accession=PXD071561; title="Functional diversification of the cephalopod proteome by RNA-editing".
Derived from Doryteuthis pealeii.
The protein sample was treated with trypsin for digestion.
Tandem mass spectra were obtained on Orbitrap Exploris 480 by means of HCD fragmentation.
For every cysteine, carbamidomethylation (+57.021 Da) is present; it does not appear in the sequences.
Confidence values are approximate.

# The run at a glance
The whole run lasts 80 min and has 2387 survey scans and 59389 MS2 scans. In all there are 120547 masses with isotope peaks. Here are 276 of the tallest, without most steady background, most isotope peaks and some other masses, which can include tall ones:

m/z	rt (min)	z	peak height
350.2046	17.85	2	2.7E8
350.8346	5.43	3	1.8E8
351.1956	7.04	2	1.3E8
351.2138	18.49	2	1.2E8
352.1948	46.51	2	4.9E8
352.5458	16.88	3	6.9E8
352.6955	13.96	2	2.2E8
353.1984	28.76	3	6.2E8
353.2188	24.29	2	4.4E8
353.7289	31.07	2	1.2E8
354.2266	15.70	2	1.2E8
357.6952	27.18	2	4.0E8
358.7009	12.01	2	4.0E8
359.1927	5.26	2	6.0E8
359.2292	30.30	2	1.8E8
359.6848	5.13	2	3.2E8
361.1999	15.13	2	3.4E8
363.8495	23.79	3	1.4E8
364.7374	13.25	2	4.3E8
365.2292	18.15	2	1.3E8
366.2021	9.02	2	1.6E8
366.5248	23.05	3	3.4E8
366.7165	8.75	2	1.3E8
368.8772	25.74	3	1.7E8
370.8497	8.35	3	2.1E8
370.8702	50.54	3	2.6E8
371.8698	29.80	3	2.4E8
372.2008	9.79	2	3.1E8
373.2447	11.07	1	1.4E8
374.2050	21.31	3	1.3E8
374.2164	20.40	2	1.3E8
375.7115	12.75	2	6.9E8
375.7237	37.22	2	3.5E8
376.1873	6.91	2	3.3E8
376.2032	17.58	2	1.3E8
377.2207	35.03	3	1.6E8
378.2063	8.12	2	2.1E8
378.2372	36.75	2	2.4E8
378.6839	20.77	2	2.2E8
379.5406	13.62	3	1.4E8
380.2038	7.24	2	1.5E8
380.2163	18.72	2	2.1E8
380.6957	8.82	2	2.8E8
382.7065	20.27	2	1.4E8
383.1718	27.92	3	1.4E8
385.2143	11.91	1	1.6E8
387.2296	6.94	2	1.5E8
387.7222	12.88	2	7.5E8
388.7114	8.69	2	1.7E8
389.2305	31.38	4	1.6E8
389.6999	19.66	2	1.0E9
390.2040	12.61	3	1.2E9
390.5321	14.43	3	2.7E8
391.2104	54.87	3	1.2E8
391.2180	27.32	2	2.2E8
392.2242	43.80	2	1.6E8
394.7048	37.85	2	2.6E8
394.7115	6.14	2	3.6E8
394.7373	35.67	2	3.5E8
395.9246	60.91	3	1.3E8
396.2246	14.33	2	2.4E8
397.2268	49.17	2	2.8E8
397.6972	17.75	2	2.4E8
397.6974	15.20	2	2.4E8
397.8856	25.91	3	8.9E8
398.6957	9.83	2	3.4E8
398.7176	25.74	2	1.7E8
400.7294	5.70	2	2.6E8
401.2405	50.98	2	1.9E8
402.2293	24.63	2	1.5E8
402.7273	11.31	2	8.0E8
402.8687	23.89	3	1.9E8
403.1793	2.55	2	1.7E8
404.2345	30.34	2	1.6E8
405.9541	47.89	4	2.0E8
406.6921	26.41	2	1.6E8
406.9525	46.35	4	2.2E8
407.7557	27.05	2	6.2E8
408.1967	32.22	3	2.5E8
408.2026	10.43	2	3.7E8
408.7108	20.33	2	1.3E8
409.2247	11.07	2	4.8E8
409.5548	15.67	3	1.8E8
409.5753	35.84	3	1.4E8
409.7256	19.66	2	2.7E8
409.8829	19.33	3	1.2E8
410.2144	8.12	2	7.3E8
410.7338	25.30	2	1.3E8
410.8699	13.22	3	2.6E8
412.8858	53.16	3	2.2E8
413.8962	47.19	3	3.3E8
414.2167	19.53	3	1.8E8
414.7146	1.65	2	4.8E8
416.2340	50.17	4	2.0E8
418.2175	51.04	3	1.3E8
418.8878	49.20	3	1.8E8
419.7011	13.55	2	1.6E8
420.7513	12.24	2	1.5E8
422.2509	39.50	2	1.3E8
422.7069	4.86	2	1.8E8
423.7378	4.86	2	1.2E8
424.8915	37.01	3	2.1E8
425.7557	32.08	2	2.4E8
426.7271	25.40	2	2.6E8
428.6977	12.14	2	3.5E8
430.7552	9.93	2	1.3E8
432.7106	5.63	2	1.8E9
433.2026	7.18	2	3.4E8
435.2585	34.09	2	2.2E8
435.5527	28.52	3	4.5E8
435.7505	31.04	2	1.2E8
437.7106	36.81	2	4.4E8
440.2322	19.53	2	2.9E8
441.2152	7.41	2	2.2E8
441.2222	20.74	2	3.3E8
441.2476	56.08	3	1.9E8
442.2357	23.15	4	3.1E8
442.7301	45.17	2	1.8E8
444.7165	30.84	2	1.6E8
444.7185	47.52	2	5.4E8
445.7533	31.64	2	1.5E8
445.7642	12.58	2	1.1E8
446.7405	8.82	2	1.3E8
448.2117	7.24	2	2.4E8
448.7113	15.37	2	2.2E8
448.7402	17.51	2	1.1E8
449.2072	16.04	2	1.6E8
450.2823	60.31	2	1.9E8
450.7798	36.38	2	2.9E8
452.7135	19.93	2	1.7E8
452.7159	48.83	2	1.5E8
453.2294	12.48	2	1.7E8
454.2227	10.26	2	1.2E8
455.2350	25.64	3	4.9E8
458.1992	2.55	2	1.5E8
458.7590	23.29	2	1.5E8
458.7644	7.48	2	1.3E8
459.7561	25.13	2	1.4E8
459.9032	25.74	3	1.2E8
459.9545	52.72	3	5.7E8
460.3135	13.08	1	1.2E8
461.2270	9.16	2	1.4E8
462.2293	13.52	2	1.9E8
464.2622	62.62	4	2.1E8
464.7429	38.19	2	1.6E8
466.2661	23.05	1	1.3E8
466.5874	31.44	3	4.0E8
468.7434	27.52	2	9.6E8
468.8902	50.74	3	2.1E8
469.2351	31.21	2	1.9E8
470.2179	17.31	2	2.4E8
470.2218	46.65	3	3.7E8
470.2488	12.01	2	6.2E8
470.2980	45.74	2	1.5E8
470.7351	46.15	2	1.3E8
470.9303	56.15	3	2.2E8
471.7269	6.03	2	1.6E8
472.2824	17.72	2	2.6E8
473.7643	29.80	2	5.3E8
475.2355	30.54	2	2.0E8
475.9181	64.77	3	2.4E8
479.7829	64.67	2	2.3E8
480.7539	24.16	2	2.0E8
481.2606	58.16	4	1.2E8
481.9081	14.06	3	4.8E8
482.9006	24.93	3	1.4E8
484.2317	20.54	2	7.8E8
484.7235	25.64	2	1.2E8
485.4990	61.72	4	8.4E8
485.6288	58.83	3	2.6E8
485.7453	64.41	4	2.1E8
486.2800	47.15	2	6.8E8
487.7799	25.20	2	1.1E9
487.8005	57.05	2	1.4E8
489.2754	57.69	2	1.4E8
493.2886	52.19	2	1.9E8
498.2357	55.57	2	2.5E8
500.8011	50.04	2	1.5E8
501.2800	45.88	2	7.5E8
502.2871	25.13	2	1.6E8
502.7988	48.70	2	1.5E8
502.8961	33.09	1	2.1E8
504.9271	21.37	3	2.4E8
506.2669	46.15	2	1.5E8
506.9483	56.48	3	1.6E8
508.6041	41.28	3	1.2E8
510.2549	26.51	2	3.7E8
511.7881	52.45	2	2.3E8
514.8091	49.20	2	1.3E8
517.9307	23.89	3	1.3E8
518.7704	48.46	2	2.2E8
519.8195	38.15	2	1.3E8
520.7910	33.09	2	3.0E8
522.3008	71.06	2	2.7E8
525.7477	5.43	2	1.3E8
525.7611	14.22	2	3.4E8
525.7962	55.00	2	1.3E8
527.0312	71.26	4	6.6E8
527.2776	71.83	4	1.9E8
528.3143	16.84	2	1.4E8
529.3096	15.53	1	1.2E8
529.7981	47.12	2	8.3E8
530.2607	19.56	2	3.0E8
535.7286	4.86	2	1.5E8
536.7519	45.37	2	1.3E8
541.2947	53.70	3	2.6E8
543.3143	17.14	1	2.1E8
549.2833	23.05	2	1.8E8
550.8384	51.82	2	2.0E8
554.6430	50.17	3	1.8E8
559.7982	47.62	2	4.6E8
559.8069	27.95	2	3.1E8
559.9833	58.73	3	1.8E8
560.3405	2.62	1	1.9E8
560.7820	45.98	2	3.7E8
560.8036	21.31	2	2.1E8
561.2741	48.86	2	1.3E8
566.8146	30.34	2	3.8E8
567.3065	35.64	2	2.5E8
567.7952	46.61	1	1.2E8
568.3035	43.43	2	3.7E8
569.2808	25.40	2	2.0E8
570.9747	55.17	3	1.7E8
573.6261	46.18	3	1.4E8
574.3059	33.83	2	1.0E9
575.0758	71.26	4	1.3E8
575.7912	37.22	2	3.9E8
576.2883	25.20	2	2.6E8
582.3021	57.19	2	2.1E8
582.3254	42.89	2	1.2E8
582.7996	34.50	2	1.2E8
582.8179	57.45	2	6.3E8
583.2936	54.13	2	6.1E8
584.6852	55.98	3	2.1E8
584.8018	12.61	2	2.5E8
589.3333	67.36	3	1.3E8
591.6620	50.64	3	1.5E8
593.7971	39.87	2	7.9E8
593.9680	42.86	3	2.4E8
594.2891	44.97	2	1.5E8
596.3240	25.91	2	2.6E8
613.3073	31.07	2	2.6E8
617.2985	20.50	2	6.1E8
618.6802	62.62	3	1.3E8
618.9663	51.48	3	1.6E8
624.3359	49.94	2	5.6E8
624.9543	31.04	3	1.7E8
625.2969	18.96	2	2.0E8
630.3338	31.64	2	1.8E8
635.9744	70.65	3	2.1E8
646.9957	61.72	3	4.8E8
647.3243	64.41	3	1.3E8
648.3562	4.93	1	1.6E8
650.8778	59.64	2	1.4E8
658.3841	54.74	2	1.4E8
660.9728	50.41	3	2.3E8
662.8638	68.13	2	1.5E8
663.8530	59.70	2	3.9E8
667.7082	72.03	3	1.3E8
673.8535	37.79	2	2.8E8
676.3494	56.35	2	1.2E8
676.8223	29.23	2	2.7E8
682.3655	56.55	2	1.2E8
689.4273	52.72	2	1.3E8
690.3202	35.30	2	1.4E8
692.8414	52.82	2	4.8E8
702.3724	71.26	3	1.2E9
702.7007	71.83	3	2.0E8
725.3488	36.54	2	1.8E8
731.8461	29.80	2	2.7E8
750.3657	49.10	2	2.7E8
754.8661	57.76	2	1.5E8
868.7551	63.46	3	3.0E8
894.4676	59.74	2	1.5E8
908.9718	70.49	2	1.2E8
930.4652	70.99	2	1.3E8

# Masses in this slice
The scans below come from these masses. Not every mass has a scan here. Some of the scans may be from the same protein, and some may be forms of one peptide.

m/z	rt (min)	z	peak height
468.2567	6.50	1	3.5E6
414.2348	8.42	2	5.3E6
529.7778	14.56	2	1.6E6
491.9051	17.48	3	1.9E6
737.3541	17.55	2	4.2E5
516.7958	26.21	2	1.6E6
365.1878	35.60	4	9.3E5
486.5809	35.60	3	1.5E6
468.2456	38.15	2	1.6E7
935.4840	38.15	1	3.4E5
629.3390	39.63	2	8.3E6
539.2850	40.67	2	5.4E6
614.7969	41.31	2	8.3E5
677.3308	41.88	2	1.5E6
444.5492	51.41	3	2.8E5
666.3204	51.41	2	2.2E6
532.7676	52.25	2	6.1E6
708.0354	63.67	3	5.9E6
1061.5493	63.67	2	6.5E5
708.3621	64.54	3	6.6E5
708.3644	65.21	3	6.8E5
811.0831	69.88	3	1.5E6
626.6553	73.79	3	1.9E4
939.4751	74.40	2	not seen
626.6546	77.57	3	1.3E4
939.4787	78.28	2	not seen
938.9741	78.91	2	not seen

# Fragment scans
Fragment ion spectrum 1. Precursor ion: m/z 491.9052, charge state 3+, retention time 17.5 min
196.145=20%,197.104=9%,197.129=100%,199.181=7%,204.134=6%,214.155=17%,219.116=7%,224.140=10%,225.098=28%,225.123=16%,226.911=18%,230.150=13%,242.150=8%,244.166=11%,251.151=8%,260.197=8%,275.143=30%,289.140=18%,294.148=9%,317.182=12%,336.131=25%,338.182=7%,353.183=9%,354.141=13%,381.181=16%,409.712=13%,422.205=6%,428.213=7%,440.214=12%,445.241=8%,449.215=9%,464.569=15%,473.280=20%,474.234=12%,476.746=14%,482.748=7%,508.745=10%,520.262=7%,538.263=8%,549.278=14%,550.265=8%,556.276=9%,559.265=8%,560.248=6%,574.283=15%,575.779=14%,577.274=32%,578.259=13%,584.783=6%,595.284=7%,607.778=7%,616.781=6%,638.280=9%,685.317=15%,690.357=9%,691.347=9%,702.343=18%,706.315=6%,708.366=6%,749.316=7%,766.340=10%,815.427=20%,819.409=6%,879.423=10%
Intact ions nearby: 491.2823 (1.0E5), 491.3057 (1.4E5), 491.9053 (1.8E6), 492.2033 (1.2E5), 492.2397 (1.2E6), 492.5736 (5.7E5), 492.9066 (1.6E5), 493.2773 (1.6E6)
Ions assigned: 577.274 is b_5-H2O, 336.131 is internal-ESH-H2O, 815.427 is y_7-CH4SO, 702.343 is y_6-CH4SO, 289.140 is b_5-H2O++, 214.155 is a_2, 225.123 is b_2-NH3, 381.181 is y_3, 574.283 is y_5-CH4SO, 476.746 is y_8-CH4SO++, 578.259 is b_5-NH3, 354.141 is internal-ESH, 409.712 is b_7-H2O++, 230.150 is y_2-CH4SO, 474.234 is b_8-H2O++, 440.214 is y_7++, 317.182 is y_3-CH4SO, 766.340 is y_6, 224.140 is b_2-H2O, 508.745 is y_8++, 879.423 is y_7, 690.357 is b_6-H2O, 294.148 is y_2, 691.347 is b_6-NH3, 353.183 is b_3-H2O, 638.280 is y_5, 242.150 is b_2, 445.241 is y_4-CH4SO, 538.263 is b_9-H2O++, 338.182 is internal-SHL, 595.284 is b_5, 607.778 is y_10-H2O++, 749.316 is y_6-NH3, 708.366 is b_6, 584.783 is y_10-CH4SO++, 616.781 is y_10++
Candidate: QLESHLQEQSM(ox)K, very strong, 99%
Protein: Non-muscle myosin II heavy chain (Q8SWQ7, Doryteuthis pealeii)

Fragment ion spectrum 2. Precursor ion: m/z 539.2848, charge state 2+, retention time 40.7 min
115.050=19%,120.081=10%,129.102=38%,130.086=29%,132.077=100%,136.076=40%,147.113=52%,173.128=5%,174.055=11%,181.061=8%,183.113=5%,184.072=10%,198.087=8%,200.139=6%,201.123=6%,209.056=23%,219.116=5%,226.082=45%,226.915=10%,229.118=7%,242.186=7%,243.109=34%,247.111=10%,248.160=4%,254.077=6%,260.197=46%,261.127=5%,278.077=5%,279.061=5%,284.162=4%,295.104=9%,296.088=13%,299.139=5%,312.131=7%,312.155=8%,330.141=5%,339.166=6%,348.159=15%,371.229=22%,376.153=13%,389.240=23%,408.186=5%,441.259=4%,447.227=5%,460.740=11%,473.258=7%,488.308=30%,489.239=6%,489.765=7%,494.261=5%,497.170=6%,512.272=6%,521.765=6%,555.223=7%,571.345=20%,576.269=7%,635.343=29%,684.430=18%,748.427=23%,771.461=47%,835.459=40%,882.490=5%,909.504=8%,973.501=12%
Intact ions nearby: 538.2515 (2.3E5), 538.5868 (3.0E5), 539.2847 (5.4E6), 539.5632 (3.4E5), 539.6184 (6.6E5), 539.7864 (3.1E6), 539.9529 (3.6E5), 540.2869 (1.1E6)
Ions assigned: 147.113 is y_1, 771.461 is y_7-CH4SO, 260.197 is y_2, 226.082 is b_2-NH3, 835.459 is y_7, 129.102 is y_1-H2O, 243.109 is b_2, 488.308 is y_4, 130.086 is y_1-NH3, 635.343 is y_5, 748.427 is y_6, 389.240 is y_3, 371.229 is y_3-H2O, 571.345 is y_5-CH4SO, 684.430 is y_6-CH4SO, 348.159 is internal-SLM(ox), 376.153 is internal-M(ox)VE, 312.131 is b_3-H2O, 473.258 is y_8-H2O++, 242.186 is y_2-H2O, 489.239 is internal-LM(ox)VE, 447.227 is internal-SLM(ox)V, 330.141 is b_3
Candidate: NQSLM(ox)VELK, very strong, 99%
Protein: Non-muscle myosin II heavy chain (Q8SWQ7, Doryteuthis pealeii)

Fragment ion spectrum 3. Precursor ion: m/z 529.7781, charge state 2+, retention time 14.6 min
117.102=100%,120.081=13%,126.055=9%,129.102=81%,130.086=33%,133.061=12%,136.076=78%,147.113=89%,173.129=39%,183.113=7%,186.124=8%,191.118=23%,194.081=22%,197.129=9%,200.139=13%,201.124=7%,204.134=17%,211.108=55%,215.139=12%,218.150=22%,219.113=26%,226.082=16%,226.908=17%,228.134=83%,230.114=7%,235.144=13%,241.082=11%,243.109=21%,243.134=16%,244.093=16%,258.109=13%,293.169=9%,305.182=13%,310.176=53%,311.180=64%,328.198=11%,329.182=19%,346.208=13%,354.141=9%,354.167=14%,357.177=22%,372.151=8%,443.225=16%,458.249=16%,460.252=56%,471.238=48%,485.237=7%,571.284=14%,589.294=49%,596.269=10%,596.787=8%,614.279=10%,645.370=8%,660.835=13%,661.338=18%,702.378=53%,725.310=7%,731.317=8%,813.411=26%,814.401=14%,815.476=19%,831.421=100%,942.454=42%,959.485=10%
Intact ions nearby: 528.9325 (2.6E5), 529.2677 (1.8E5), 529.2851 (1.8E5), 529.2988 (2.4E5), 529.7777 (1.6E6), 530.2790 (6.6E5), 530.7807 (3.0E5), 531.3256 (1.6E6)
Ions assigned: 831.421 is y_7, 147.113 is y_1, 228.134 is b_2, 129.102 is y_1-H2O, 460.252 is y_4, 211.108 is b_2-NH3, 702.378 is y_6, 589.294 is y_5, 471.238 is y_8-H2O++, 942.454 is y_8-NH3, 130.086 is y_1-NH3, 813.411 is y_7-H2O, 357.177 is b_3, 218.150 is y_2, 243.109 is internal-NQ, 329.182 is a_3, 443.225 is y_4-NH3, 243.134 is internal-EL, 226.082 is internal-EN-H2O, 244.093 is internal-EN, 814.401 is y_7-NH3, 571.284 is y_5-H2O, 258.109 is internal-QE, 346.208 is y_3, 200.139 is a_2, 215.139 is internal-EL-CO, 328.198 is y_3-H2O, 959.485 is y_8, 354.141 is internal-ENQ-H2O, 372.151 is internal-ENQ, 230.114 is internal-QE-CO, 201.124 is y_2-NH3, 485.237 is internal-LENQ
Candidate: VQELENQAK, very strong, 99%
Protein: Non-muscle myosin II heavy chain (Q8SWQ7, Doryteuthis pealeii)

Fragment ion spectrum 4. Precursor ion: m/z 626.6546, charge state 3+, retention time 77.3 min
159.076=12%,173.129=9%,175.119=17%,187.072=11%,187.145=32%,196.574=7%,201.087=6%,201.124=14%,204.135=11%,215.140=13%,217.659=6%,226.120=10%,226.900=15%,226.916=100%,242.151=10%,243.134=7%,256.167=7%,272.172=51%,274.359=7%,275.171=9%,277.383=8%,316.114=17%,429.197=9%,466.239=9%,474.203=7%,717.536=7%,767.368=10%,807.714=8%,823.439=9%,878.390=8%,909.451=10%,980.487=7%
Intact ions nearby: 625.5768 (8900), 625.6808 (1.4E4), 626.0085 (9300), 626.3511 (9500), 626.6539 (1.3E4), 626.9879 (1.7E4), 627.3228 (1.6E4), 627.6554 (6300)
Ions assigned: 175.119 is y_1, 316.114 is b_3, 159.076 is a_2, 187.072 is b_2, 767.368 is y_7, 909.451 is y_9, 242.151 is internal-LGA, 429.197 is b_4, 466.239 is y_4, 980.487 is y_10
Candidate: DAEIVGLGAAAAAETAFGSR as its M+1 isotope, strong, 90%
Protein: Non-muscle myosin II heavy chain (Q8SWQ7, Doryteuthis pealeii)

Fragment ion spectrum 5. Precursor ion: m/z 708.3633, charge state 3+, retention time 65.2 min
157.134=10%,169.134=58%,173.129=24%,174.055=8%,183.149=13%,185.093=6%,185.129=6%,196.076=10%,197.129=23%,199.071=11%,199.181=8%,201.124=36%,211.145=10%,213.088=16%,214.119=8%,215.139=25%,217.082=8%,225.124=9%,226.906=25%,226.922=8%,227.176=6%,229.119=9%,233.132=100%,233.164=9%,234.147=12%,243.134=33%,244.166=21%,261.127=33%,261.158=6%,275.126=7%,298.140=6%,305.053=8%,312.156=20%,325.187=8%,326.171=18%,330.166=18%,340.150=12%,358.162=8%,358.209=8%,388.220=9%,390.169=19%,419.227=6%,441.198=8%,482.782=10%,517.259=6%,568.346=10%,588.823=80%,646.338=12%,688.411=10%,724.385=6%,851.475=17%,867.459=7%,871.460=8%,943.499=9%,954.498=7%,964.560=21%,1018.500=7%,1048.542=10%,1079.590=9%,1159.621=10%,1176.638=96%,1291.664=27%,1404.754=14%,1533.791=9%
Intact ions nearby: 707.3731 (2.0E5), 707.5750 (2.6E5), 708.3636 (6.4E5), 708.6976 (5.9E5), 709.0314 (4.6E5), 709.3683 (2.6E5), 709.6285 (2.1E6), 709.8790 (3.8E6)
Ions assigned: 233.132 is a_2, 1176.638 is y_10, 588.823 is y_10++, 201.124 is internal-SL, 243.134 is internal-IE, 261.127 is b_2, 1291.664 is y_11, 215.139 is internal-IE-CO, 173.129 is internal-SL-CO, 197.129 is b_2-CH4SO, 964.560 is y_8, 312.156 is internal-IES-H2O, 390.169 is b_3, 330.166 is internal-IES, 326.171 is b_3-CH4SO, 851.475 is y_7, 213.088 is internal-DP, 1404.754 is y_12, 234.147 is y_2, 340.150 is internal-ELD-H2O, 646.338 is y_11++, 199.071 is internal-ES-H2O, 688.411 is y_6, 1159.621 is y_10-NH3, 482.782 is y_8++, 1079.590 is y_9, 1533.791 is y_13, 229.119 is internal-LD, 225.124 is internal-IE-H2O, 358.162 is internal-ELD, 441.198 is internal-LDPN(deam), 217.082 is internal-ES, 867.459 is y_15++, 185.093 is internal-DP-CO, 419.227 is y_4
Candidate: M(ox)IESLELDPN(deam)LYRIGQSK, very strong, 99%
Protein: Non-muscle myosin II heavy chain (Q8SWQ7, Doryteuthis pealeii)

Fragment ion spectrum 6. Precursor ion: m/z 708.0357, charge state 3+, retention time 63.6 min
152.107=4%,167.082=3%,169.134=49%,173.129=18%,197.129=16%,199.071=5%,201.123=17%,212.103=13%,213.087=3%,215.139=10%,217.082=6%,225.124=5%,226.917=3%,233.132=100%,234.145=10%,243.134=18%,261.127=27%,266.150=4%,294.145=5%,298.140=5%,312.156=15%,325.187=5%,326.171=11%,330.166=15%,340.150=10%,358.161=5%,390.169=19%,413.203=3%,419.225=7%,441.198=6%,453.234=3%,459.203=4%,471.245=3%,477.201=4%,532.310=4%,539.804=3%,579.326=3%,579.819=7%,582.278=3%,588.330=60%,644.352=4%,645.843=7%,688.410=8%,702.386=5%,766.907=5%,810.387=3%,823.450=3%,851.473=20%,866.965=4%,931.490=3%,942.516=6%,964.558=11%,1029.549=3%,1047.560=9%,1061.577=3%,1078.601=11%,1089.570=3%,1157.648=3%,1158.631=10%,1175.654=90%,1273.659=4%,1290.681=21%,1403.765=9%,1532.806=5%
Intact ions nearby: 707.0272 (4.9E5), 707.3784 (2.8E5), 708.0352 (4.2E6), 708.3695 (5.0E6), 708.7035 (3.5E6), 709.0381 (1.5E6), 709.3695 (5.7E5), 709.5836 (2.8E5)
Relative to scan 5, the neutral mass is about 0.98 Da lighter. Recurring here: scan 5's b_2, b_3, y_2, y_4, y_6, y_7 and y_8. Moved by the same mass, divided by the ion's charge: scan 5's y_9 to 1078.601, y_10 to 1175.654, y_10++ to 588.330, y_11 to 1290.681, y_11++ to 645.843.
Ions assigned: 233.132 is a_2, 1175.654 is y_10, 588.330 is y_10++, 261.127 is b_2, 1290.681 is y_11, 851.473 is y_7, 390.169 is b_3, 243.134 is internal-IE, 173.129 is internal-SL-CO, 201.123 is internal-SL, 197.129 is b_2-CH4SO, 330.166 is internal-IES, 312.156 is internal-IES-H2O, 212.103 is internal-PN, 964.558 is y_8, 326.171 is b_3-CH4SO, 1078.601 is y_9, 215.139 is internal-IE-CO, 234.145 is y_2, 340.150 is internal-ELD-H2O, 1158.631 is y_10-NH3, 1403.765 is y_12, 688.410 is y_6, 579.819 is y_10-NH3++, 645.843 is y_11++, 419.225 is y_4, 217.082 is internal-ES, 766.907 is y_13++, 225.124 is internal-IE-H2O, 199.071 is internal-ES-H2O, 358.161 is internal-ELD, 1532.806 is y_13, 702.386 is y_12++, 325.187 is internal-PNL, 866.965 is y_15++, 644.352 is internal-PNLYR, 532.310 is y_5, 477.201 is b_4, 1273.659 is y_11-NH3, 1157.648 is y_10-H2O, 413.203 is b_4-CH4SO, 823.450 is y_14++, 539.804 is y_9++, 579.326 is y_10-H2O++, 931.490 is y_16++, 1061.577 is y_9-NH3, 471.245 is internal-LELD, 213.087 is internal-DP
Candidate: M(ox)IESLELDPNLYRIGQSK, very strong, 99%
Protein: Non-muscle myosin II heavy chain (Q8SWQ7, Doryteuthis pealeii)

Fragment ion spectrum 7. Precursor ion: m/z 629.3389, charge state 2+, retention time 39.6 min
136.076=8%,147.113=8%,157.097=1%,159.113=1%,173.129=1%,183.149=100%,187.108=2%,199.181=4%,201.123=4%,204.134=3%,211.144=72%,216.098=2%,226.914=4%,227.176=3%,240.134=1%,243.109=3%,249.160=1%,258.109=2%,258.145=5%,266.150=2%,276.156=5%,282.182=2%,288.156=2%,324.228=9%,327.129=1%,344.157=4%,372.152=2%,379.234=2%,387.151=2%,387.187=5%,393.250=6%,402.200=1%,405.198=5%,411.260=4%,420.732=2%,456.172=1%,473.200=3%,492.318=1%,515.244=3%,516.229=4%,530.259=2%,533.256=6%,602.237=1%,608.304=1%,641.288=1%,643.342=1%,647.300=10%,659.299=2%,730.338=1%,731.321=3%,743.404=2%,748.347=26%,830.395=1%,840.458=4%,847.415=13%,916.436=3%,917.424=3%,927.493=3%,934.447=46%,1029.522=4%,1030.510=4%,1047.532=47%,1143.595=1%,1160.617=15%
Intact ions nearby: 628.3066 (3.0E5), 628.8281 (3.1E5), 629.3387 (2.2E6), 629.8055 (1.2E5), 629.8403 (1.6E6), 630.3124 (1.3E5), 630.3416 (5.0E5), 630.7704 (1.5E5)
Ions assigned: 183.149 is a_2, 211.144 is b_2, 1047.532 is y_9, 934.447 is y_8, 748.347 is y_6, 1160.617 is y_10, 847.415 is y_7, 647.300 is y_5, 324.228 is b_3, 147.113 is y_1, 533.256 is y_4, 393.250 is b_4-H2O, 387.187 is y_3-H2O, 258.145 is y_2-H2O, 276.156 is y_2, 405.198 is y_3, 1030.510 is y_9-NH3, 199.181 is internal-LL-CO, 1029.522 is y_9-H2O, 516.229 is y_4-NH3, 411.260 is b_4, 201.123 is internal-LS, 344.157 is internal-TNQ, 473.200 is internal-TNQE, 917.424 is y_8-NH3, 731.321 is y_6-NH3, 243.109 is internal-NQ, 227.176 is internal-LL, 916.436 is y_8-H2O, 515.244 is y_4-H2O, 387.151 is internal-QEE, 216.098 is internal-TN, 372.152 is internal-NQE, 258.109 is internal-QE, 187.108 is internal-SV, 288.156 is internal-SVT, 1143.595 is y_10-NH3, 730.338 is y_6-H2O, 830.395 is y_7-NH3, 159.113 is internal-SV-CO, 492.318 is b_5-H2O, 173.129 is internal-LS-CO, 402.200 is internal-SVTN
Candidate: PLLSVTNQEEK, very strong, 99%
Protein: Non-muscle myosin II heavy chain (Q8SWQ7, Doryteuthis pealeii)

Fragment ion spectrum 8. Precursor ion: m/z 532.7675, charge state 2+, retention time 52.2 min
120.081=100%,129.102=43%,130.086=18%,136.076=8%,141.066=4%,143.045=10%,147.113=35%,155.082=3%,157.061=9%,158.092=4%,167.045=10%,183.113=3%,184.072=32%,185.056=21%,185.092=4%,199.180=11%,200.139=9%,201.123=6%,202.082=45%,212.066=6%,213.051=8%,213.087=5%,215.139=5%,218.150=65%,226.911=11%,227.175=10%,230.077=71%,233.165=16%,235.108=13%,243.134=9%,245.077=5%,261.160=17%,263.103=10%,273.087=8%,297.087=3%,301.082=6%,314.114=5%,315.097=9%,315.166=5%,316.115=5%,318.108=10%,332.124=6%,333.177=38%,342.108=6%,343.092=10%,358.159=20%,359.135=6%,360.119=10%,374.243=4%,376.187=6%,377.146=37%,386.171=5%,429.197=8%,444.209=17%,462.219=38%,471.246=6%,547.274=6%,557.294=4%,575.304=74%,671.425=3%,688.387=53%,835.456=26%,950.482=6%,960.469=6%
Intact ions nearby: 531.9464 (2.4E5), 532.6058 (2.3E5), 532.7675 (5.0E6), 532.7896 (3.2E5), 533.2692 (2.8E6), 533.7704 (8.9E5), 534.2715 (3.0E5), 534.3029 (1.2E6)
Ions assigned: 120.081 is Imm-F, 575.304 is y_5, 230.077 is b_2, 218.150 is y_2, 688.387 is y_6, 202.082 is a_2, 129.102 is y_1-H2O, 333.177 is y_3, 462.219 is y_4, 377.146 is b_3, 147.113 is y_1, 835.456 is y_7, 358.159 is internal-LED, 130.086 is y_1-NH3, 261.160 is internal-FL, 444.209 is y_4-H2O, 233.165 is internal-FL-CO, 235.108 is internal-DF-CO, 199.180 is internal-LL-CO, 227.175 is internal-LL, 360.119 is b_3-NH3, 263.103 is internal-DF, 200.139 is y_2-H2O, 243.134 is internal-LE, 213.051 is b_2-NH3, 429.197 is internal-LEDA, 376.187 is internal-DFL, 950.482 is y_8, 359.135 is b_3-H2O, 201.123 is y_2-NH3, 212.066 is b_2-H2O, 471.246 is internal-LLED, 316.115 is internal-EDA, 245.077 is internal-ED, 215.139 is internal-LE-CO, 315.166 is y_3-H2O, 374.243 is internal-FLL, 557.294 is y_5-H2O
Candidate: NDFLLEDAK, very strong, 99%
Protein: Non-muscle myosin II heavy chain (Q8SWQ7, Doryteuthis pealeii)

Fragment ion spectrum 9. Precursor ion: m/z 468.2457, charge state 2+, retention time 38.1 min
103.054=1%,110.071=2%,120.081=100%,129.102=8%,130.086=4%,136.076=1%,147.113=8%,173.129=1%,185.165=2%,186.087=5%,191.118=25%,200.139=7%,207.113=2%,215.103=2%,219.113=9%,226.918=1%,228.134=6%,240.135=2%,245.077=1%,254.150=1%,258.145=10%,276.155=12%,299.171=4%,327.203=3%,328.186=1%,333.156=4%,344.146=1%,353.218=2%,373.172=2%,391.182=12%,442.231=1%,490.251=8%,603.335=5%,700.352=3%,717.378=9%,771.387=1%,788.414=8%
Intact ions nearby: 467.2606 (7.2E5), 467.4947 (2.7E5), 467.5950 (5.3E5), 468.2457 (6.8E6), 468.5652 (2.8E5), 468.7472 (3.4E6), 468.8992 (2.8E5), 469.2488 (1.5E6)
Ions assigned: 120.081 is Imm-F, 191.118 is a_2, 391.182 is y_3, 276.155 is y_2, 258.145 is y_2-H2O, 219.113 is b_2, 717.378 is y_6, 490.251 is y_4, 147.113 is y_1, 129.102 is y_1-H2O, 788.414 is y_7, 200.139 is internal-NL-CO, 228.134 is internal-NL, 186.087 is internal-AN, 603.335 is y_5, 130.086 is y_1-NH3, 333.156 is b_3, 299.171 is internal-ANL, 700.352 is y_6-NH3, 327.203 is internal-NLV, 373.172 is y_3-H2O, 215.103 is internal-VD, 245.077 is internal-DE, 771.387 is y_7-NH3, 442.231 is internal-NLVD, 328.186 is internal-LVD, 344.146 is internal-VDE
Candidate: FANLVDEK, very strong, 99%
Protein: Non-muscle myosin II heavy chain (Q8SWQ7, Doryteuthis pealeii)

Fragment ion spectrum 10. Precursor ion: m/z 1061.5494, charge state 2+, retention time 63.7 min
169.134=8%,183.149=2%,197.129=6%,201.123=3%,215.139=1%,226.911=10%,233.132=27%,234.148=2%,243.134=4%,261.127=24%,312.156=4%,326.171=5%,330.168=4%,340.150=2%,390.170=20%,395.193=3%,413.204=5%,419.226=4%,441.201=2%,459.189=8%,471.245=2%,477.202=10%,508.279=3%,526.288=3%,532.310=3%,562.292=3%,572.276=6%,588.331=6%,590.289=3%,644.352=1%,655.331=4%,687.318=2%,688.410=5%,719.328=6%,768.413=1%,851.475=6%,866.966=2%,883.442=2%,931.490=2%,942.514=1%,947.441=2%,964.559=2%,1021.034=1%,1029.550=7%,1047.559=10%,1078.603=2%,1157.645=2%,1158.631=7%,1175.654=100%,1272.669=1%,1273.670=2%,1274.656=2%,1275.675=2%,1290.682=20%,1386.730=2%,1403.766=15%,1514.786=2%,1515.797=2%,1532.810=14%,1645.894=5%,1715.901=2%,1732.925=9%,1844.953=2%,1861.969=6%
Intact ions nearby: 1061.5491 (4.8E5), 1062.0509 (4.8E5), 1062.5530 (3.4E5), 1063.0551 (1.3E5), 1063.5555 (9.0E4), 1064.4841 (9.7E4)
Same neutral mass as scan 6, in a different charge state and at about the same time. The peaks in common include scan 6's y_9, y_10, y_10++, y_11, y_12, y_13, y_15++ and y_16++.
Ions assigned: 1175.654 is y_10, 233.132 is a_2, 261.127 is b_2, 1290.682 is y_11, 390.170 is b_3, 1403.766 is y_12, 1532.810 is y_13, 477.202 is b_4, 1732.925 is y_15, 459.189 is b_4-H2O, 1158.631 is y_10-NH3, 1029.550 is precursor-CH4SO++, 588.331 is y_10++, 572.276 is b_5-H2O, 1861.969 is y_16, 719.328 is b_6, 197.129 is b_2-CH4SO, 851.475 is y_7, 1645.894 is y_14, 326.171 is b_3-CH4SO, 413.204 is b_4-CH4SO, 688.410 is y_6, 312.156 is internal-IES-H2O, 330.168 is internal-IES, 243.134 is internal-IE, 419.226 is y_4, 655.331 is b_6-CH4SO, 562.292 is a_5, 590.289 is b_5, 201.123 is internal-SL, 532.310 is y_5, 526.288 is b_5-CH4SO, 234.148 is y_2, 866.966 is y_15++, 1157.645 is y_10-H2O, 964.559 is y_8, 931.490 is y_16++, 1078.603 is y_9, 471.245 is internal-LELD, 1515.797 is y_13-H2O M+1, 1386.730 is y_12-NH3, 883.442 is b_8-CH4SO, 1273.670 is y_11-H2O M+1, 1514.786 is y_13-H2O, 1844.953 is y_16-NH3, 947.441 is b_8, 1715.901 is y_15-NH3, 215.139 is internal-IE-CO, 768.413 is b_7-CH4SO, 644.352 is internal-PNLYR, 1272.669 is y_11-H2O
Candidate: M(ox)IESLELDPNLYRIGQSK, very strong, 99%
Protein: Non-muscle myosin II heavy chain (Q8SWQ7, Doryteuthis pealeii)

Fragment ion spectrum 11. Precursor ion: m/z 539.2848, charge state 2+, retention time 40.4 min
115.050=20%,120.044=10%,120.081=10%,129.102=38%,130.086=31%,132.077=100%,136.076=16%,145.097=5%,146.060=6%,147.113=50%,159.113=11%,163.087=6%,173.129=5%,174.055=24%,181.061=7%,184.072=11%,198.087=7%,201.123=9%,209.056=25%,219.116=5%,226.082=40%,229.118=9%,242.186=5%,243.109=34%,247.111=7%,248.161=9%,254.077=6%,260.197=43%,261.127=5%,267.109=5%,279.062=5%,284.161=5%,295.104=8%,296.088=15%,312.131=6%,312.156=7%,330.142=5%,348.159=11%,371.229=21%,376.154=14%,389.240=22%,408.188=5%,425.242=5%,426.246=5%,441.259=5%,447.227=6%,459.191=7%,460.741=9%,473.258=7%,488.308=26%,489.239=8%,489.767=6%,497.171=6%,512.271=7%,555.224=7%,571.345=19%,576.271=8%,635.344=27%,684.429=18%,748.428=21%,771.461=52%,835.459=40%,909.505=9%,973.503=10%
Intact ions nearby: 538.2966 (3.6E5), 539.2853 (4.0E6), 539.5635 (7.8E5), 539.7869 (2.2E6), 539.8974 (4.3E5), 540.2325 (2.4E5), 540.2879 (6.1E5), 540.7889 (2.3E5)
Same precursor as scan 2 and at about the same time. The peaks in common include that scan's b_3, y_1, y_2, y_3, y_4, y_5, y_6 and y_7.
Ions assigned: 771.461 is y_7-CH4SO, 147.113 is y_1, 260.197 is y_2, 226.082 is b_2-NH3, 835.459 is y_7, 129.102 is y_1-H2O, 243.109 is b_2, 130.086 is y_1-NH3, 635.344 is y_5, 488.308 is y_4, 389.240 is y_3, 748.428 is y_6, 371.229 is y_3-H2O, 571.345 is y_5-CH4SO, 684.429 is y_6-CH4SO, 376.154 is internal-M(ox)VE, 348.159 is internal-SLM(ox), 489.239 is internal-LM(ox)VE, 473.258 is y_8-H2O++, 447.227 is internal-SLM(ox)V, 312.131 is b_3-H2O, 242.186 is y_2-H2O, 330.142 is b_3
Candidate: NQSLM(ox)VELK, very strong, 99%
Protein: Non-muscle myosin II heavy chain (Q8SWQ7, Doryteuthis pealeii)

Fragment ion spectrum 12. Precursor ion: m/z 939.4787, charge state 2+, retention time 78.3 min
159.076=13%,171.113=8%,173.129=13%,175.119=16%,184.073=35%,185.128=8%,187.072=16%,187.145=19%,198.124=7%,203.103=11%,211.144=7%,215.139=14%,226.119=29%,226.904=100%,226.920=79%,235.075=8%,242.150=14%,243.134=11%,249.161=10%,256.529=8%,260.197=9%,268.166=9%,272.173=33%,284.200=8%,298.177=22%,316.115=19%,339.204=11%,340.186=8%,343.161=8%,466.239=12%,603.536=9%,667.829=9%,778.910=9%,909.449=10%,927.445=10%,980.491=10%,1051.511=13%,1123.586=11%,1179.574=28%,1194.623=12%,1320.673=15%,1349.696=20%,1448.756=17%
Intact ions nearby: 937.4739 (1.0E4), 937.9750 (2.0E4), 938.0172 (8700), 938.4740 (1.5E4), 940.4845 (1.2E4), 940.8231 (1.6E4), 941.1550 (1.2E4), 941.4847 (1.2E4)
Ions assigned: 1179.574 is y_13, 1349.696 is y_15, 316.115 is b_3, 1448.756 is y_16, 175.119 is y_1, 187.072 is b_2, 242.150 is internal-LGA, 1051.511 is y_11, 159.076 is a_2, 466.239 is y_4, 909.449 is y_9, 980.491 is y_10, 343.161 is internal-AAAE
Candidate: DAEIVGLGAAAAAETAFGSR as its M+1 isotope, very strong, 99%
Protein: Non-muscle myosin II heavy chain (Q8SWQ7, Doryteuthis pealeii)

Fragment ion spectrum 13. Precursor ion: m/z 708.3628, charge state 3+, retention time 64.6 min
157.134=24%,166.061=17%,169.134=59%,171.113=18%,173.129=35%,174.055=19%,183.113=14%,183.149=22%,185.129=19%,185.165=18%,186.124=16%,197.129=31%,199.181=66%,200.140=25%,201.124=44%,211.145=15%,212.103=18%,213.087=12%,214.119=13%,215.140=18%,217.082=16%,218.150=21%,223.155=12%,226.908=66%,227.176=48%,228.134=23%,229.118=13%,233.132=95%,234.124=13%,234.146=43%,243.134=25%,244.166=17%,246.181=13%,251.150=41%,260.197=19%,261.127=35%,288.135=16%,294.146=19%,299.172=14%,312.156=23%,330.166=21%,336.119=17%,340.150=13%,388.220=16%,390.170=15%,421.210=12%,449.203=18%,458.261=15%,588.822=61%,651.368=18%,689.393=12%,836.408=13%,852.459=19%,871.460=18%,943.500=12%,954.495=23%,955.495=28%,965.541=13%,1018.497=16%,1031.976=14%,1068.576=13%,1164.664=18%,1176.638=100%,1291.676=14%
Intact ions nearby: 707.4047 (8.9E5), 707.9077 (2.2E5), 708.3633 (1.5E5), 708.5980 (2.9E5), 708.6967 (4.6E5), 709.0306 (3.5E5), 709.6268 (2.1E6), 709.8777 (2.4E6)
Same precursor as scan 5. A modification may sit on another residue here, which would move the fragments between the two sites. Shared peaks include that scan's b_2, b_3, y_2, y_10, y_10++ and y_11.
Ions assigned: 1176.638 is y_10, 233.132 is a_2, 588.822 is y_10++, 234.146 is y_2, 261.127 is b_2, 197.129 is b_2-CH4SO, 312.156 is internal-IES-H2O, 330.166 is internal-IES, 852.459 is y_7, 390.170 is b_3, 1291.676 is y_11, 965.541 is y_8, 689.393 is y_6
Candidate: M(ox)IESLELDPNLYRIGQ(deam)SK, strong, 85%; something unlisted, very weak, 15%
Protein: Non-muscle myosin II heavy chain (Q8SWQ7, Doryteuthis pealeii)

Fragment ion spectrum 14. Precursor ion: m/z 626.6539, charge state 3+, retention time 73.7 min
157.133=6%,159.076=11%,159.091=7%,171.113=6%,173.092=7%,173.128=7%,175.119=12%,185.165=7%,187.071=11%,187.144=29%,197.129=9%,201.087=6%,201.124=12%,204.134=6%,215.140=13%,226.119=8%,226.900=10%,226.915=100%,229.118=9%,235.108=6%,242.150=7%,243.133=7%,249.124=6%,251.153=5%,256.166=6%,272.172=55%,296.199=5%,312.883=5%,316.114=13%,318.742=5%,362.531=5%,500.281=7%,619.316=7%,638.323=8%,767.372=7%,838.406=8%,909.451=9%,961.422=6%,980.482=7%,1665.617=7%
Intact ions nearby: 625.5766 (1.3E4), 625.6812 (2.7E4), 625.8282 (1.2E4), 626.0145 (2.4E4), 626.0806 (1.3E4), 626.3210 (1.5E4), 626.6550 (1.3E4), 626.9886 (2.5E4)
Ions assigned: 316.114 is b_3, 175.119 is y_1, 159.076 is a_2, 187.071 is b_2, 909.451 is y_9, 838.406 is y_8, 638.323 is y_6, 980.482 is y_10, 767.372 is y_7
Candidate: DAEIVGLGAAAAAETAFGSR as its M+1 isotope, strong, 90%
Protein: Non-muscle myosin II heavy chain (Q8SWQ7, Doryteuthis pealeii)

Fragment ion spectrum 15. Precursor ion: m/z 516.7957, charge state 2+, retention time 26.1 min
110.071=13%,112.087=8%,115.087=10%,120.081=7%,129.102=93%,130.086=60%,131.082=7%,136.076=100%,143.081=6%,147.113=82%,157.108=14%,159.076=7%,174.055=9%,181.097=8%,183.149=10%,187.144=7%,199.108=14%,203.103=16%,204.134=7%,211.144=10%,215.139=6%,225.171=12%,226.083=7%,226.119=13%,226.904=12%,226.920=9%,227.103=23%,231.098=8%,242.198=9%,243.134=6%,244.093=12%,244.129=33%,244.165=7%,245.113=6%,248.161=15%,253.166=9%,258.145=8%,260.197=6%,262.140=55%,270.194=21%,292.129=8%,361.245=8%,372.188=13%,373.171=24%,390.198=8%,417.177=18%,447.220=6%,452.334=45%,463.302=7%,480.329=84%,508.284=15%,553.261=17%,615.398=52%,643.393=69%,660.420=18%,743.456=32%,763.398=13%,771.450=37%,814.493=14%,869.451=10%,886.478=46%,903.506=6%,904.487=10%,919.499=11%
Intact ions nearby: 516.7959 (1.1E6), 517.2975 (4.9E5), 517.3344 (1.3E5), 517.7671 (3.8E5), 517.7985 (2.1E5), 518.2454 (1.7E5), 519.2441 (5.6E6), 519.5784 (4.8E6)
Ions assigned: 136.076 is Imm-Y, 129.102 is y_1-H2O, 480.329 is b_4, 147.113 is y_1, 643.393 is b_5, 130.086 is y_1-NH3, 262.140 is y_2, 615.398 is a_5, 886.478 is b_7, 452.334 is a_4, 771.450 is b_6, 244.129 is y_2-H2O, 743.456 is a_6, 373.171 is y_3-NH3, 270.194 is b_2, 553.261 is y_4, 508.284 is precursor-NH3++, 372.188 is y_3-H2O, 763.398 is y_6, 244.093 is internal-QD, 183.149 is internal-LP-CO, 211.144 is internal-LP, 869.451 is b_7-NH3, 242.198 is a_2, 253.166 is b_2-NH3, 292.129 is internal-YQ, 390.198 is y_3, 112.087 is Imm-R-NH3, 463.302 is b_4-NH3, 245.113 is y_2-NH3
Candidate: RLPIYQDK, very strong, 99%
Protein: Non-muscle myosin II heavy chain (Q8SWQ7, Doryteuthis pealeii)

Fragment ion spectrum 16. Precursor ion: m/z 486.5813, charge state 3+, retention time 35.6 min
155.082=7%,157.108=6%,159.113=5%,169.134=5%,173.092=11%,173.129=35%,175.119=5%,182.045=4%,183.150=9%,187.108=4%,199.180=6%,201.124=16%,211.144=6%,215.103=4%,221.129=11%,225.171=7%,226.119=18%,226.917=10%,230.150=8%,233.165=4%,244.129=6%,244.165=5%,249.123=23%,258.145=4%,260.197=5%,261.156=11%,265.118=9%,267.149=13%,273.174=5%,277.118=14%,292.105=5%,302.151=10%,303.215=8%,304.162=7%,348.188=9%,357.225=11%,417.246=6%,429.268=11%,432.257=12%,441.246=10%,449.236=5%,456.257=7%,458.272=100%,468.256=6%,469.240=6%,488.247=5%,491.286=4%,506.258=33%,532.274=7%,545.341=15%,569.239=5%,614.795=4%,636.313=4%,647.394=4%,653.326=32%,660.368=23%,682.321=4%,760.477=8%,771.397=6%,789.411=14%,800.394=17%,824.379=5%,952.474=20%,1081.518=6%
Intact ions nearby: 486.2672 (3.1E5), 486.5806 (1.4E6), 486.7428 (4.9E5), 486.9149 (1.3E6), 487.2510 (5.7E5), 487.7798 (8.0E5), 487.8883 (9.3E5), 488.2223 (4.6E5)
Ions assigned: 506.258 is b_4, 660.368 is y_5, 952.474 is y_7, 545.341 is y_4, 789.411 is y_6, 432.257 is y_3, 230.150 is b_2, 303.215 is y_2, 1081.518 is y_8, 771.397 is y_6-H2O, 273.174 is y_4++, 488.247 is b_4-H2O, 614.795 is y_9++
Candidate: TKFEYEDLERK, very strong, 99%
Protein: Non-muscle myosin II heavy chain (Q8SWQ7, Doryteuthis pealeii)

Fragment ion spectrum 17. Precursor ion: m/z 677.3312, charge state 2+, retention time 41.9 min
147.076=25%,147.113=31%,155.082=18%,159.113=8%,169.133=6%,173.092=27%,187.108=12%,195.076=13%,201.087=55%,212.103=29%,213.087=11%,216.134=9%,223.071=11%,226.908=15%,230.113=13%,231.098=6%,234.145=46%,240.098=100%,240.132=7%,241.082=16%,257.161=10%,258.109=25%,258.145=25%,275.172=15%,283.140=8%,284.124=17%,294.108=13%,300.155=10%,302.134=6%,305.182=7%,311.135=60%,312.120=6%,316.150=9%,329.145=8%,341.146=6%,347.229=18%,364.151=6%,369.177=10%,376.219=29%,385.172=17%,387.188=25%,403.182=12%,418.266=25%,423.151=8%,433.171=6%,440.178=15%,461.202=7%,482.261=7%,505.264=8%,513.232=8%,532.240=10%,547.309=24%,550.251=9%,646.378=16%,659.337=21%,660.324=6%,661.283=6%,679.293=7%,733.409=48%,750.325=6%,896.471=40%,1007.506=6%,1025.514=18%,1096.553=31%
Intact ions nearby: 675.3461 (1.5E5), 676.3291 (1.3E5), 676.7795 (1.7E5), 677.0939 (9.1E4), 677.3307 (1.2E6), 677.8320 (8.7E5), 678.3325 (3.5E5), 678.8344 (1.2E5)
Ions assigned: 240.098 is b_2-H2O, 311.135 is b_3-H2O, 201.087 is internal-AE, 733.409 is y_7, 234.145 is y_2, 896.471 is y_8, 1096.553 is y_10, 147.113 is y_1, 173.092 is internal-AE-CO, 418.266 is y_4, 387.188 is internal-SVEA, 258.109 is b_2, 547.309 is y_5, 347.229 is y_3, 1025.514 is y_9, 241.082 is b_2-NH3, 646.378 is y_6, 440.178 is b_4-H2O, 230.113 is a_2, 187.108 is internal-SV, 300.155 is internal-VEA, 316.150 is internal-SVE, 216.134 is y_2-H2O, 159.113 is internal-SV-CO, 329.145 is b_3, 1007.506 is y_9-H2O, 364.151 is internal-AEY, 312.120 is b_3-NH3
Candidate: EQAEYSVEAISK, very strong, 99%
Protein: Non-muscle myosin II heavy chain (Q8SWQ7, Doryteuthis pealeii)

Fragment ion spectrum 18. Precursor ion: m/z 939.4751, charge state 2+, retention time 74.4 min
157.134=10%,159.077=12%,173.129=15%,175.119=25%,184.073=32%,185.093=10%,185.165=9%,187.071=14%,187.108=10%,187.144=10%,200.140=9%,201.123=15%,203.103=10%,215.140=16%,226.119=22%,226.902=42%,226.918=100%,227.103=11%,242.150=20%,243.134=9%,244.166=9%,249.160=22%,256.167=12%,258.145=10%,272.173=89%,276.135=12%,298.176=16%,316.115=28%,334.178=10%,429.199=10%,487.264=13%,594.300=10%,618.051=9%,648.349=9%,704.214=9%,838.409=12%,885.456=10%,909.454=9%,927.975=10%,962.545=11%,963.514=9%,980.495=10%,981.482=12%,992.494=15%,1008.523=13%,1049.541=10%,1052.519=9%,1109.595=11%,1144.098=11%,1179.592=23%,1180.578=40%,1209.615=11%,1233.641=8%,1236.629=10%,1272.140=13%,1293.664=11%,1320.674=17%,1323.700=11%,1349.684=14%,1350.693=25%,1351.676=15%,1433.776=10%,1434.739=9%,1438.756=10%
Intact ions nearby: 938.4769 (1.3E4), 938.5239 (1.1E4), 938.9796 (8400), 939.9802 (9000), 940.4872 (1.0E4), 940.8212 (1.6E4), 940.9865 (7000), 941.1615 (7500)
Ions assigned: 316.115 is b_3, 175.119 is y_1, 1350.693 is y_15 M+1, 1349.684 is y_15, 187.071 is b_2, 838.409 is y_8, 159.077 is a_2, 429.199 is b_4, 909.454 is y_9
Candidate: DAEIVGLGAAAAAETAFGSR as its M+1 isotope, strong, 90%
Protein: Non-muscle myosin II heavy chain (Q8SWQ7, Doryteuthis pealeii)

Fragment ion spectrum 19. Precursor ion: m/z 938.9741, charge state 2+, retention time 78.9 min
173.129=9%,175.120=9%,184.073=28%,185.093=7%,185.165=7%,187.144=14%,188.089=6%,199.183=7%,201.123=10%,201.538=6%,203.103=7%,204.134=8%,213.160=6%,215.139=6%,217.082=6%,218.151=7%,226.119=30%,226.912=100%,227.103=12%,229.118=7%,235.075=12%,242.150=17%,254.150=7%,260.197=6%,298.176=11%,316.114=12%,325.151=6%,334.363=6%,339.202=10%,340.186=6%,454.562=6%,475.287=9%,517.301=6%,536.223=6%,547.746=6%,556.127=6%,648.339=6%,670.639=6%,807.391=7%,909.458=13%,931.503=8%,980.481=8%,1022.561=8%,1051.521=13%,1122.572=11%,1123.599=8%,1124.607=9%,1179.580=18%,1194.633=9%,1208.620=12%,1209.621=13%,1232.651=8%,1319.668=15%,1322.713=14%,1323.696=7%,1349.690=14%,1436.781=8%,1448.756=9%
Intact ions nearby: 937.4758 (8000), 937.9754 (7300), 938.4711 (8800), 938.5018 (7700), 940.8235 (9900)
Ions assigned: 1179.580 is y_13, 1349.690 is y_15, 1051.521 is y_11, 909.458 is y_9, 316.114 is b_3, 1122.572 is y_12, 175.120 is y_1, 1448.756 is y_16, 980.481 is y_10
Candidate: DAEIVGLGAAAAAETAFGSR, strong, 90%
Protein: Non-muscle myosin II heavy chain (Q8SWQ7, Doryteuthis pealeii)

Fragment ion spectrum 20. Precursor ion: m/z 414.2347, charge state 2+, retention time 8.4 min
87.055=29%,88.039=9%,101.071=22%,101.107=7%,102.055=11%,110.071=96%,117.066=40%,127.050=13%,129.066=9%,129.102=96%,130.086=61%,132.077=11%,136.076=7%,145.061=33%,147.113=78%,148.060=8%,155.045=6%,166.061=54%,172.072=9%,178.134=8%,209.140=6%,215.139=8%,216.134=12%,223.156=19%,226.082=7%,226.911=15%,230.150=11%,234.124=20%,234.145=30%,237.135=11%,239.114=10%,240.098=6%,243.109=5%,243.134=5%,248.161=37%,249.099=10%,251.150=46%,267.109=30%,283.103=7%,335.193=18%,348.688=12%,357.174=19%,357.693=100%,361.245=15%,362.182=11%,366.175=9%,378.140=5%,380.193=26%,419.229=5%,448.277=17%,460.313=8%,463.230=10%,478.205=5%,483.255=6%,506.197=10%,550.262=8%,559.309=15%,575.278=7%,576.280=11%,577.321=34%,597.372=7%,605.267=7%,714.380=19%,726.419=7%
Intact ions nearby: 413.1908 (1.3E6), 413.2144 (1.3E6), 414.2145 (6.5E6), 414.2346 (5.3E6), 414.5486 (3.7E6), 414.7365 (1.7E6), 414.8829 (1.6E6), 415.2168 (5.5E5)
Ions assigned: 357.693 is y_6++, 129.102 is y_1-H2O, 110.071 is Imm-H, 147.113 is y_1, 130.086 is y_1-NH3, 251.150 is b_2, 577.321 is y_5, 234.145 is y_2, 267.109 is internal-HE, 380.193 is b_3, 714.380 is y_6, 223.156 is a_2, 335.193 is y_3, 448.277 is y_4, 559.309 is y_5-H2O, 216.134 is y_2-H2O, 348.688 is y_6-H2O++, 362.182 is b_3-H2O, 102.055 is Imm-E, 249.099 is internal-HE-H2O, 239.114 is internal-HE-CO, 215.139 is internal-LT, 101.107 is Imm-K, 243.134 is internal-EL
Candidate: IHELTSK, strong, 95%; LHESITK, very weak, 5%
More than one sequence is compatible with the scan.
Protein: Non-muscle myosin II heavy chain (Q8SWQ7, Doryteuthis pealeii)

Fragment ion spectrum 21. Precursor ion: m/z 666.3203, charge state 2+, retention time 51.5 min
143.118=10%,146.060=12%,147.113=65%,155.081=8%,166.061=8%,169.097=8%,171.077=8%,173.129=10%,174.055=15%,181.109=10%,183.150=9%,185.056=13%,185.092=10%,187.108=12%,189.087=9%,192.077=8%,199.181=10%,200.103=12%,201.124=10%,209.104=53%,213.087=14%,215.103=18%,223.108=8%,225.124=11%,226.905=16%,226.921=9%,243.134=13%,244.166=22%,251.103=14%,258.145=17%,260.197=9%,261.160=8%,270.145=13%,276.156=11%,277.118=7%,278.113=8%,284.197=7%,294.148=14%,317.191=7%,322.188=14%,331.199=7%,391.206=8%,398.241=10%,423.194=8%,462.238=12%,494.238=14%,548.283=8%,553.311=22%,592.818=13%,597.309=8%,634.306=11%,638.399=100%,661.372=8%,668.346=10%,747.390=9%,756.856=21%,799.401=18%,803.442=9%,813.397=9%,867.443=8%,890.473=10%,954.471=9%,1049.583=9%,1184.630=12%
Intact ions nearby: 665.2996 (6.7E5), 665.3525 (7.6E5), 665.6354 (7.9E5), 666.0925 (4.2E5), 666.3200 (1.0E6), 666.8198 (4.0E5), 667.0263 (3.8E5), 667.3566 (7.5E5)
Ions assigned: 147.113 is y_1, 215.103 is b_2, 294.148 is y_2, 187.108 is a_2, 890.473 is y_8-CH4SO, 668.346 is y_5, 954.471 is y_8, 803.442 is y_7-CH4SO, 597.309 is y_4, 867.443 is y_7, 277.118 is y_2-NH3
Candidate: VDYSAQAW(kyn)LM(ox)K, strong, 90%
Protein: Non-muscle myosin II heavy chain (Q8SWQ7, Doryteuthis pealeii)

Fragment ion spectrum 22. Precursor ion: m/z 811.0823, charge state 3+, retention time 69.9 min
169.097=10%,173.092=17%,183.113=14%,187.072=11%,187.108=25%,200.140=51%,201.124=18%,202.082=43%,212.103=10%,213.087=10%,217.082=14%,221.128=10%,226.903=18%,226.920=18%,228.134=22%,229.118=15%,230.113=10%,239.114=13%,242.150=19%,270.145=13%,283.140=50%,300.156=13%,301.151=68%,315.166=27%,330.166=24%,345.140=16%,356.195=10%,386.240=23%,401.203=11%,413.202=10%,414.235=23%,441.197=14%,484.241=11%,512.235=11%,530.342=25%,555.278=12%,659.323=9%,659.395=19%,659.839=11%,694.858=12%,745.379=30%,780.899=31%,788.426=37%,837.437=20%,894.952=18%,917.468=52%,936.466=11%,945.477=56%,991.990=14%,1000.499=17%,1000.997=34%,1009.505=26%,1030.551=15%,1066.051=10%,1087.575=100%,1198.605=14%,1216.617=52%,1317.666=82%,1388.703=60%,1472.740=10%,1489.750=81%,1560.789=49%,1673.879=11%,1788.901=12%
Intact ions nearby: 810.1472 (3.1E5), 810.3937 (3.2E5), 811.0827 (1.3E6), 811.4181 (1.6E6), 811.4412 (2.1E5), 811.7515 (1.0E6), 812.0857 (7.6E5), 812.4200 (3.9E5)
Ions assigned: 1087.575 is y_9, 1317.666 is y_11, 1489.750 is y_13, 301.151 is b_3, 1388.703 is y_12, 945.477 is y_17++, 1216.617 is y_10, 917.468 is y_7, 200.140 is y_3-NH3++, 283.140 is b_3-H2O, 1560.789 is y_14, 202.082 is internal-SN, 788.426 is y_6, 1000.997 is y_18-NH3++, 780.899 is y_14++, 745.379 is y_13++, 315.166 is internal-SNL, 1009.505 is y_18++, 530.342 is y_4, 187.108 is b_2, 330.166 is internal-TDL, 386.240 is a_4, 414.235 is b_4, 228.134 is internal-NL, 837.437 is y_15++, 242.150 is internal-LQ, 201.124 is internal-DL-CO, 894.952 is y_16++, 1000.499 is y_18-H2O++, 173.092 is internal-AT, 345.140 is internal-QTD, 1030.551 is y_8, 229.118 is internal-DL, 1198.605 is b_12-NH3, 217.082 is internal-TD, 300.156 is internal-DLA, 694.858 is y_12++, 1788.901 is y_16, 936.466 is y_17-H2O++, 1673.879 is y_15, 187.072 is internal-EG, 401.203 is internal-TDLA, 230.113 is internal-QT, 212.103 is internal-QT-H2O, 169.097 is b_2-H2O, 356.195 is internal-NLQ, 1066.051 is y_19++
Candidate: VSNLQTDLATATEGLEEENRLK, very strong, 99%
Protein: Non-muscle myosin II heavy chain (Q8SWQ7, Doryteuthis pealeii)

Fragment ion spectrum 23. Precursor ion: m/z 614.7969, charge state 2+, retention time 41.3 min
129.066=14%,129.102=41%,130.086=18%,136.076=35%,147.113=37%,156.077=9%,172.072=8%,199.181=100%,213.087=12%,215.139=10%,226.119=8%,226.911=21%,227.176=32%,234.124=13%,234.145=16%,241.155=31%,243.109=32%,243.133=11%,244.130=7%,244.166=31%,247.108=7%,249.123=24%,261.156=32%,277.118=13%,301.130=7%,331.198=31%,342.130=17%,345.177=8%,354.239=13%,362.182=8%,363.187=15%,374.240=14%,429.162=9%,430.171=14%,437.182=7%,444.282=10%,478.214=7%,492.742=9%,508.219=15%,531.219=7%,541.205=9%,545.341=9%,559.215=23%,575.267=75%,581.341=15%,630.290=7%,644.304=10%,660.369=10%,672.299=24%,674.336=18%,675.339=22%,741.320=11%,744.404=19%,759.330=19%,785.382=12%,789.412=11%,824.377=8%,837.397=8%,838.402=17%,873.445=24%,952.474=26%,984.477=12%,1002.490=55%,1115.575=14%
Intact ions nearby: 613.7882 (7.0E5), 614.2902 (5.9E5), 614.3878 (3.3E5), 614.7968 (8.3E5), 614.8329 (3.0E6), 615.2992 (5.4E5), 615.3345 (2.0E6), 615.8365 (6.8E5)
Compared with scan 16, this peptide measures about 229.14 Da lighter. Recurring here: that scan's y_4, y_5, y_6 and y_7. Shifted by that mass: scan 16's b_4 to 277.118 (b_2 here).
Ions assigned: 129.102 is y_1-H2O, 147.113 is y_1, 136.076 is Imm-Y, 952.474 is y_7, 249.123 is a_2, 130.086 is y_1-NH3, 277.118 is b_2, 789.412 is y_6, 660.369 is y_5, 545.341 is y_4
Candidate: FEYEDLERK, strong, 90%
Protein: Non-muscle myosin II heavy chain (Q8SWQ7, Doryteuthis pealeii)

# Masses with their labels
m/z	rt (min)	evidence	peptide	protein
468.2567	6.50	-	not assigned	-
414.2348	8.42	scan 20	IHELTSK	Non-muscle myosin II heavy chain (Q8SWQ7)
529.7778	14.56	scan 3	VQELENQAK	Non-muscle myosin II heavy chain (Q8SWQ7)
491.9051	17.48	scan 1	QLESHLQEQSM(ox)K	Non-muscle myosin II heavy chain (Q8SWQ7)
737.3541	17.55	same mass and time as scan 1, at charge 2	QLESHLQEQSM(ox)K	Non-muscle myosin II heavy chain (Q8SWQ7)
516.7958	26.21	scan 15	RLPIYQDK	Non-muscle myosin II heavy chain (Q8SWQ7)
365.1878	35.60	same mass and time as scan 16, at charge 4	TKFEYEDLERK	Non-muscle myosin II heavy chain (Q8SWQ7)
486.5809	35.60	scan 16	TKFEYEDLERK	Non-muscle myosin II heavy chain (Q8SWQ7)
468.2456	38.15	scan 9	FANLVDEK	Non-muscle myosin II heavy chain (Q8SWQ7)
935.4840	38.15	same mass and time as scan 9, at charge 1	FANLVDEK	Non-muscle myosin II heavy chain (Q8SWQ7)
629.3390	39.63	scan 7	PLLSVTNQEEK	Non-muscle myosin II heavy chain (Q8SWQ7)
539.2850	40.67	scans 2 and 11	NQSLM(ox)VELK	Non-muscle myosin II heavy chain (Q8SWQ7)
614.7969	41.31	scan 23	FEYEDLERK	Non-muscle myosin II heavy chain (Q8SWQ7)
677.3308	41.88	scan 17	EQAEYSVEAISK	Non-muscle myosin II heavy chain (Q8SWQ7)
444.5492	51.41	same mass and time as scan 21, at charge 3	VDYSAQAW(kyn)LM(ox)K	Non-muscle myosin II heavy chain (Q8SWQ7)
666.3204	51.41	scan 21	VDYSAQAW(kyn)LM(ox)K	Non-muscle myosin II heavy chain (Q8SWQ7)
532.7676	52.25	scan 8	NDFLLEDAK	Non-muscle myosin II heavy chain (Q8SWQ7)
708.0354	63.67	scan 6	M(ox)IESLELDPNLYRIGQSK	Non-muscle myosin II heavy chain (Q8SWQ7)
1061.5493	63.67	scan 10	M(ox)IESLELDPNLYRIGQSK	Non-muscle myosin II heavy chain (Q8SWQ7)
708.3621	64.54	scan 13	M(ox)IESLELDPNLYRIGQ(deam)SK	Non-muscle myosin II heavy chain (Q8SWQ7)
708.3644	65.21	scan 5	M(ox)IESLELDPN(deam)LYRIGQSK	Non-muscle myosin II heavy chain (Q8SWQ7)
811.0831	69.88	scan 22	VSNLQTDLATATEGLEEENRLK	Non-muscle myosin II heavy chain (Q8SWQ7)
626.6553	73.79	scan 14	DAEIVGLGAAAAAETAFGSR as its M+1 isotope	Non-muscle myosin II heavy chain (Q8SWQ7)
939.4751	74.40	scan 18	DAEIVGLGAAAAAETAFGSR as its M+1 isotope	Non-muscle myosin II heavy chain (Q8SWQ7)
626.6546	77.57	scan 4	DAEIVGLGAAAAAETAFGSR as its M+1 isotope	Non-muscle myosin II heavy chain (Q8SWQ7)
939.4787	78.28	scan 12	DAEIVGLGAAAAAETAFGSR as its M+1 isotope	Non-muscle myosin II heavy chain (Q8SWQ7)
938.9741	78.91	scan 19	DAEIVGLGAAAAAETAFGSR	Non-muscle myosin II heavy chain (Q8SWQ7)

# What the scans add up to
- Scans 1, 2, 3, 4, 5, 6, 7, 8, 9, 10, 11, 12, 13, 14, 15, 16, 17, 18, 19, 20, 21, 22 and 23: 15 peptides of Non-muscle myosin II heavy chain (Q8SWQ7, Doryteuthis pealeii). These scans cover residues 135-142, 308-316, 426-437, 589-599, 626-645, 751-768, 844-854, 872-890, 1009-1015, 1257-1268, 1311-1332, 1370-1378 and 1802-1810 of its 1964 residues.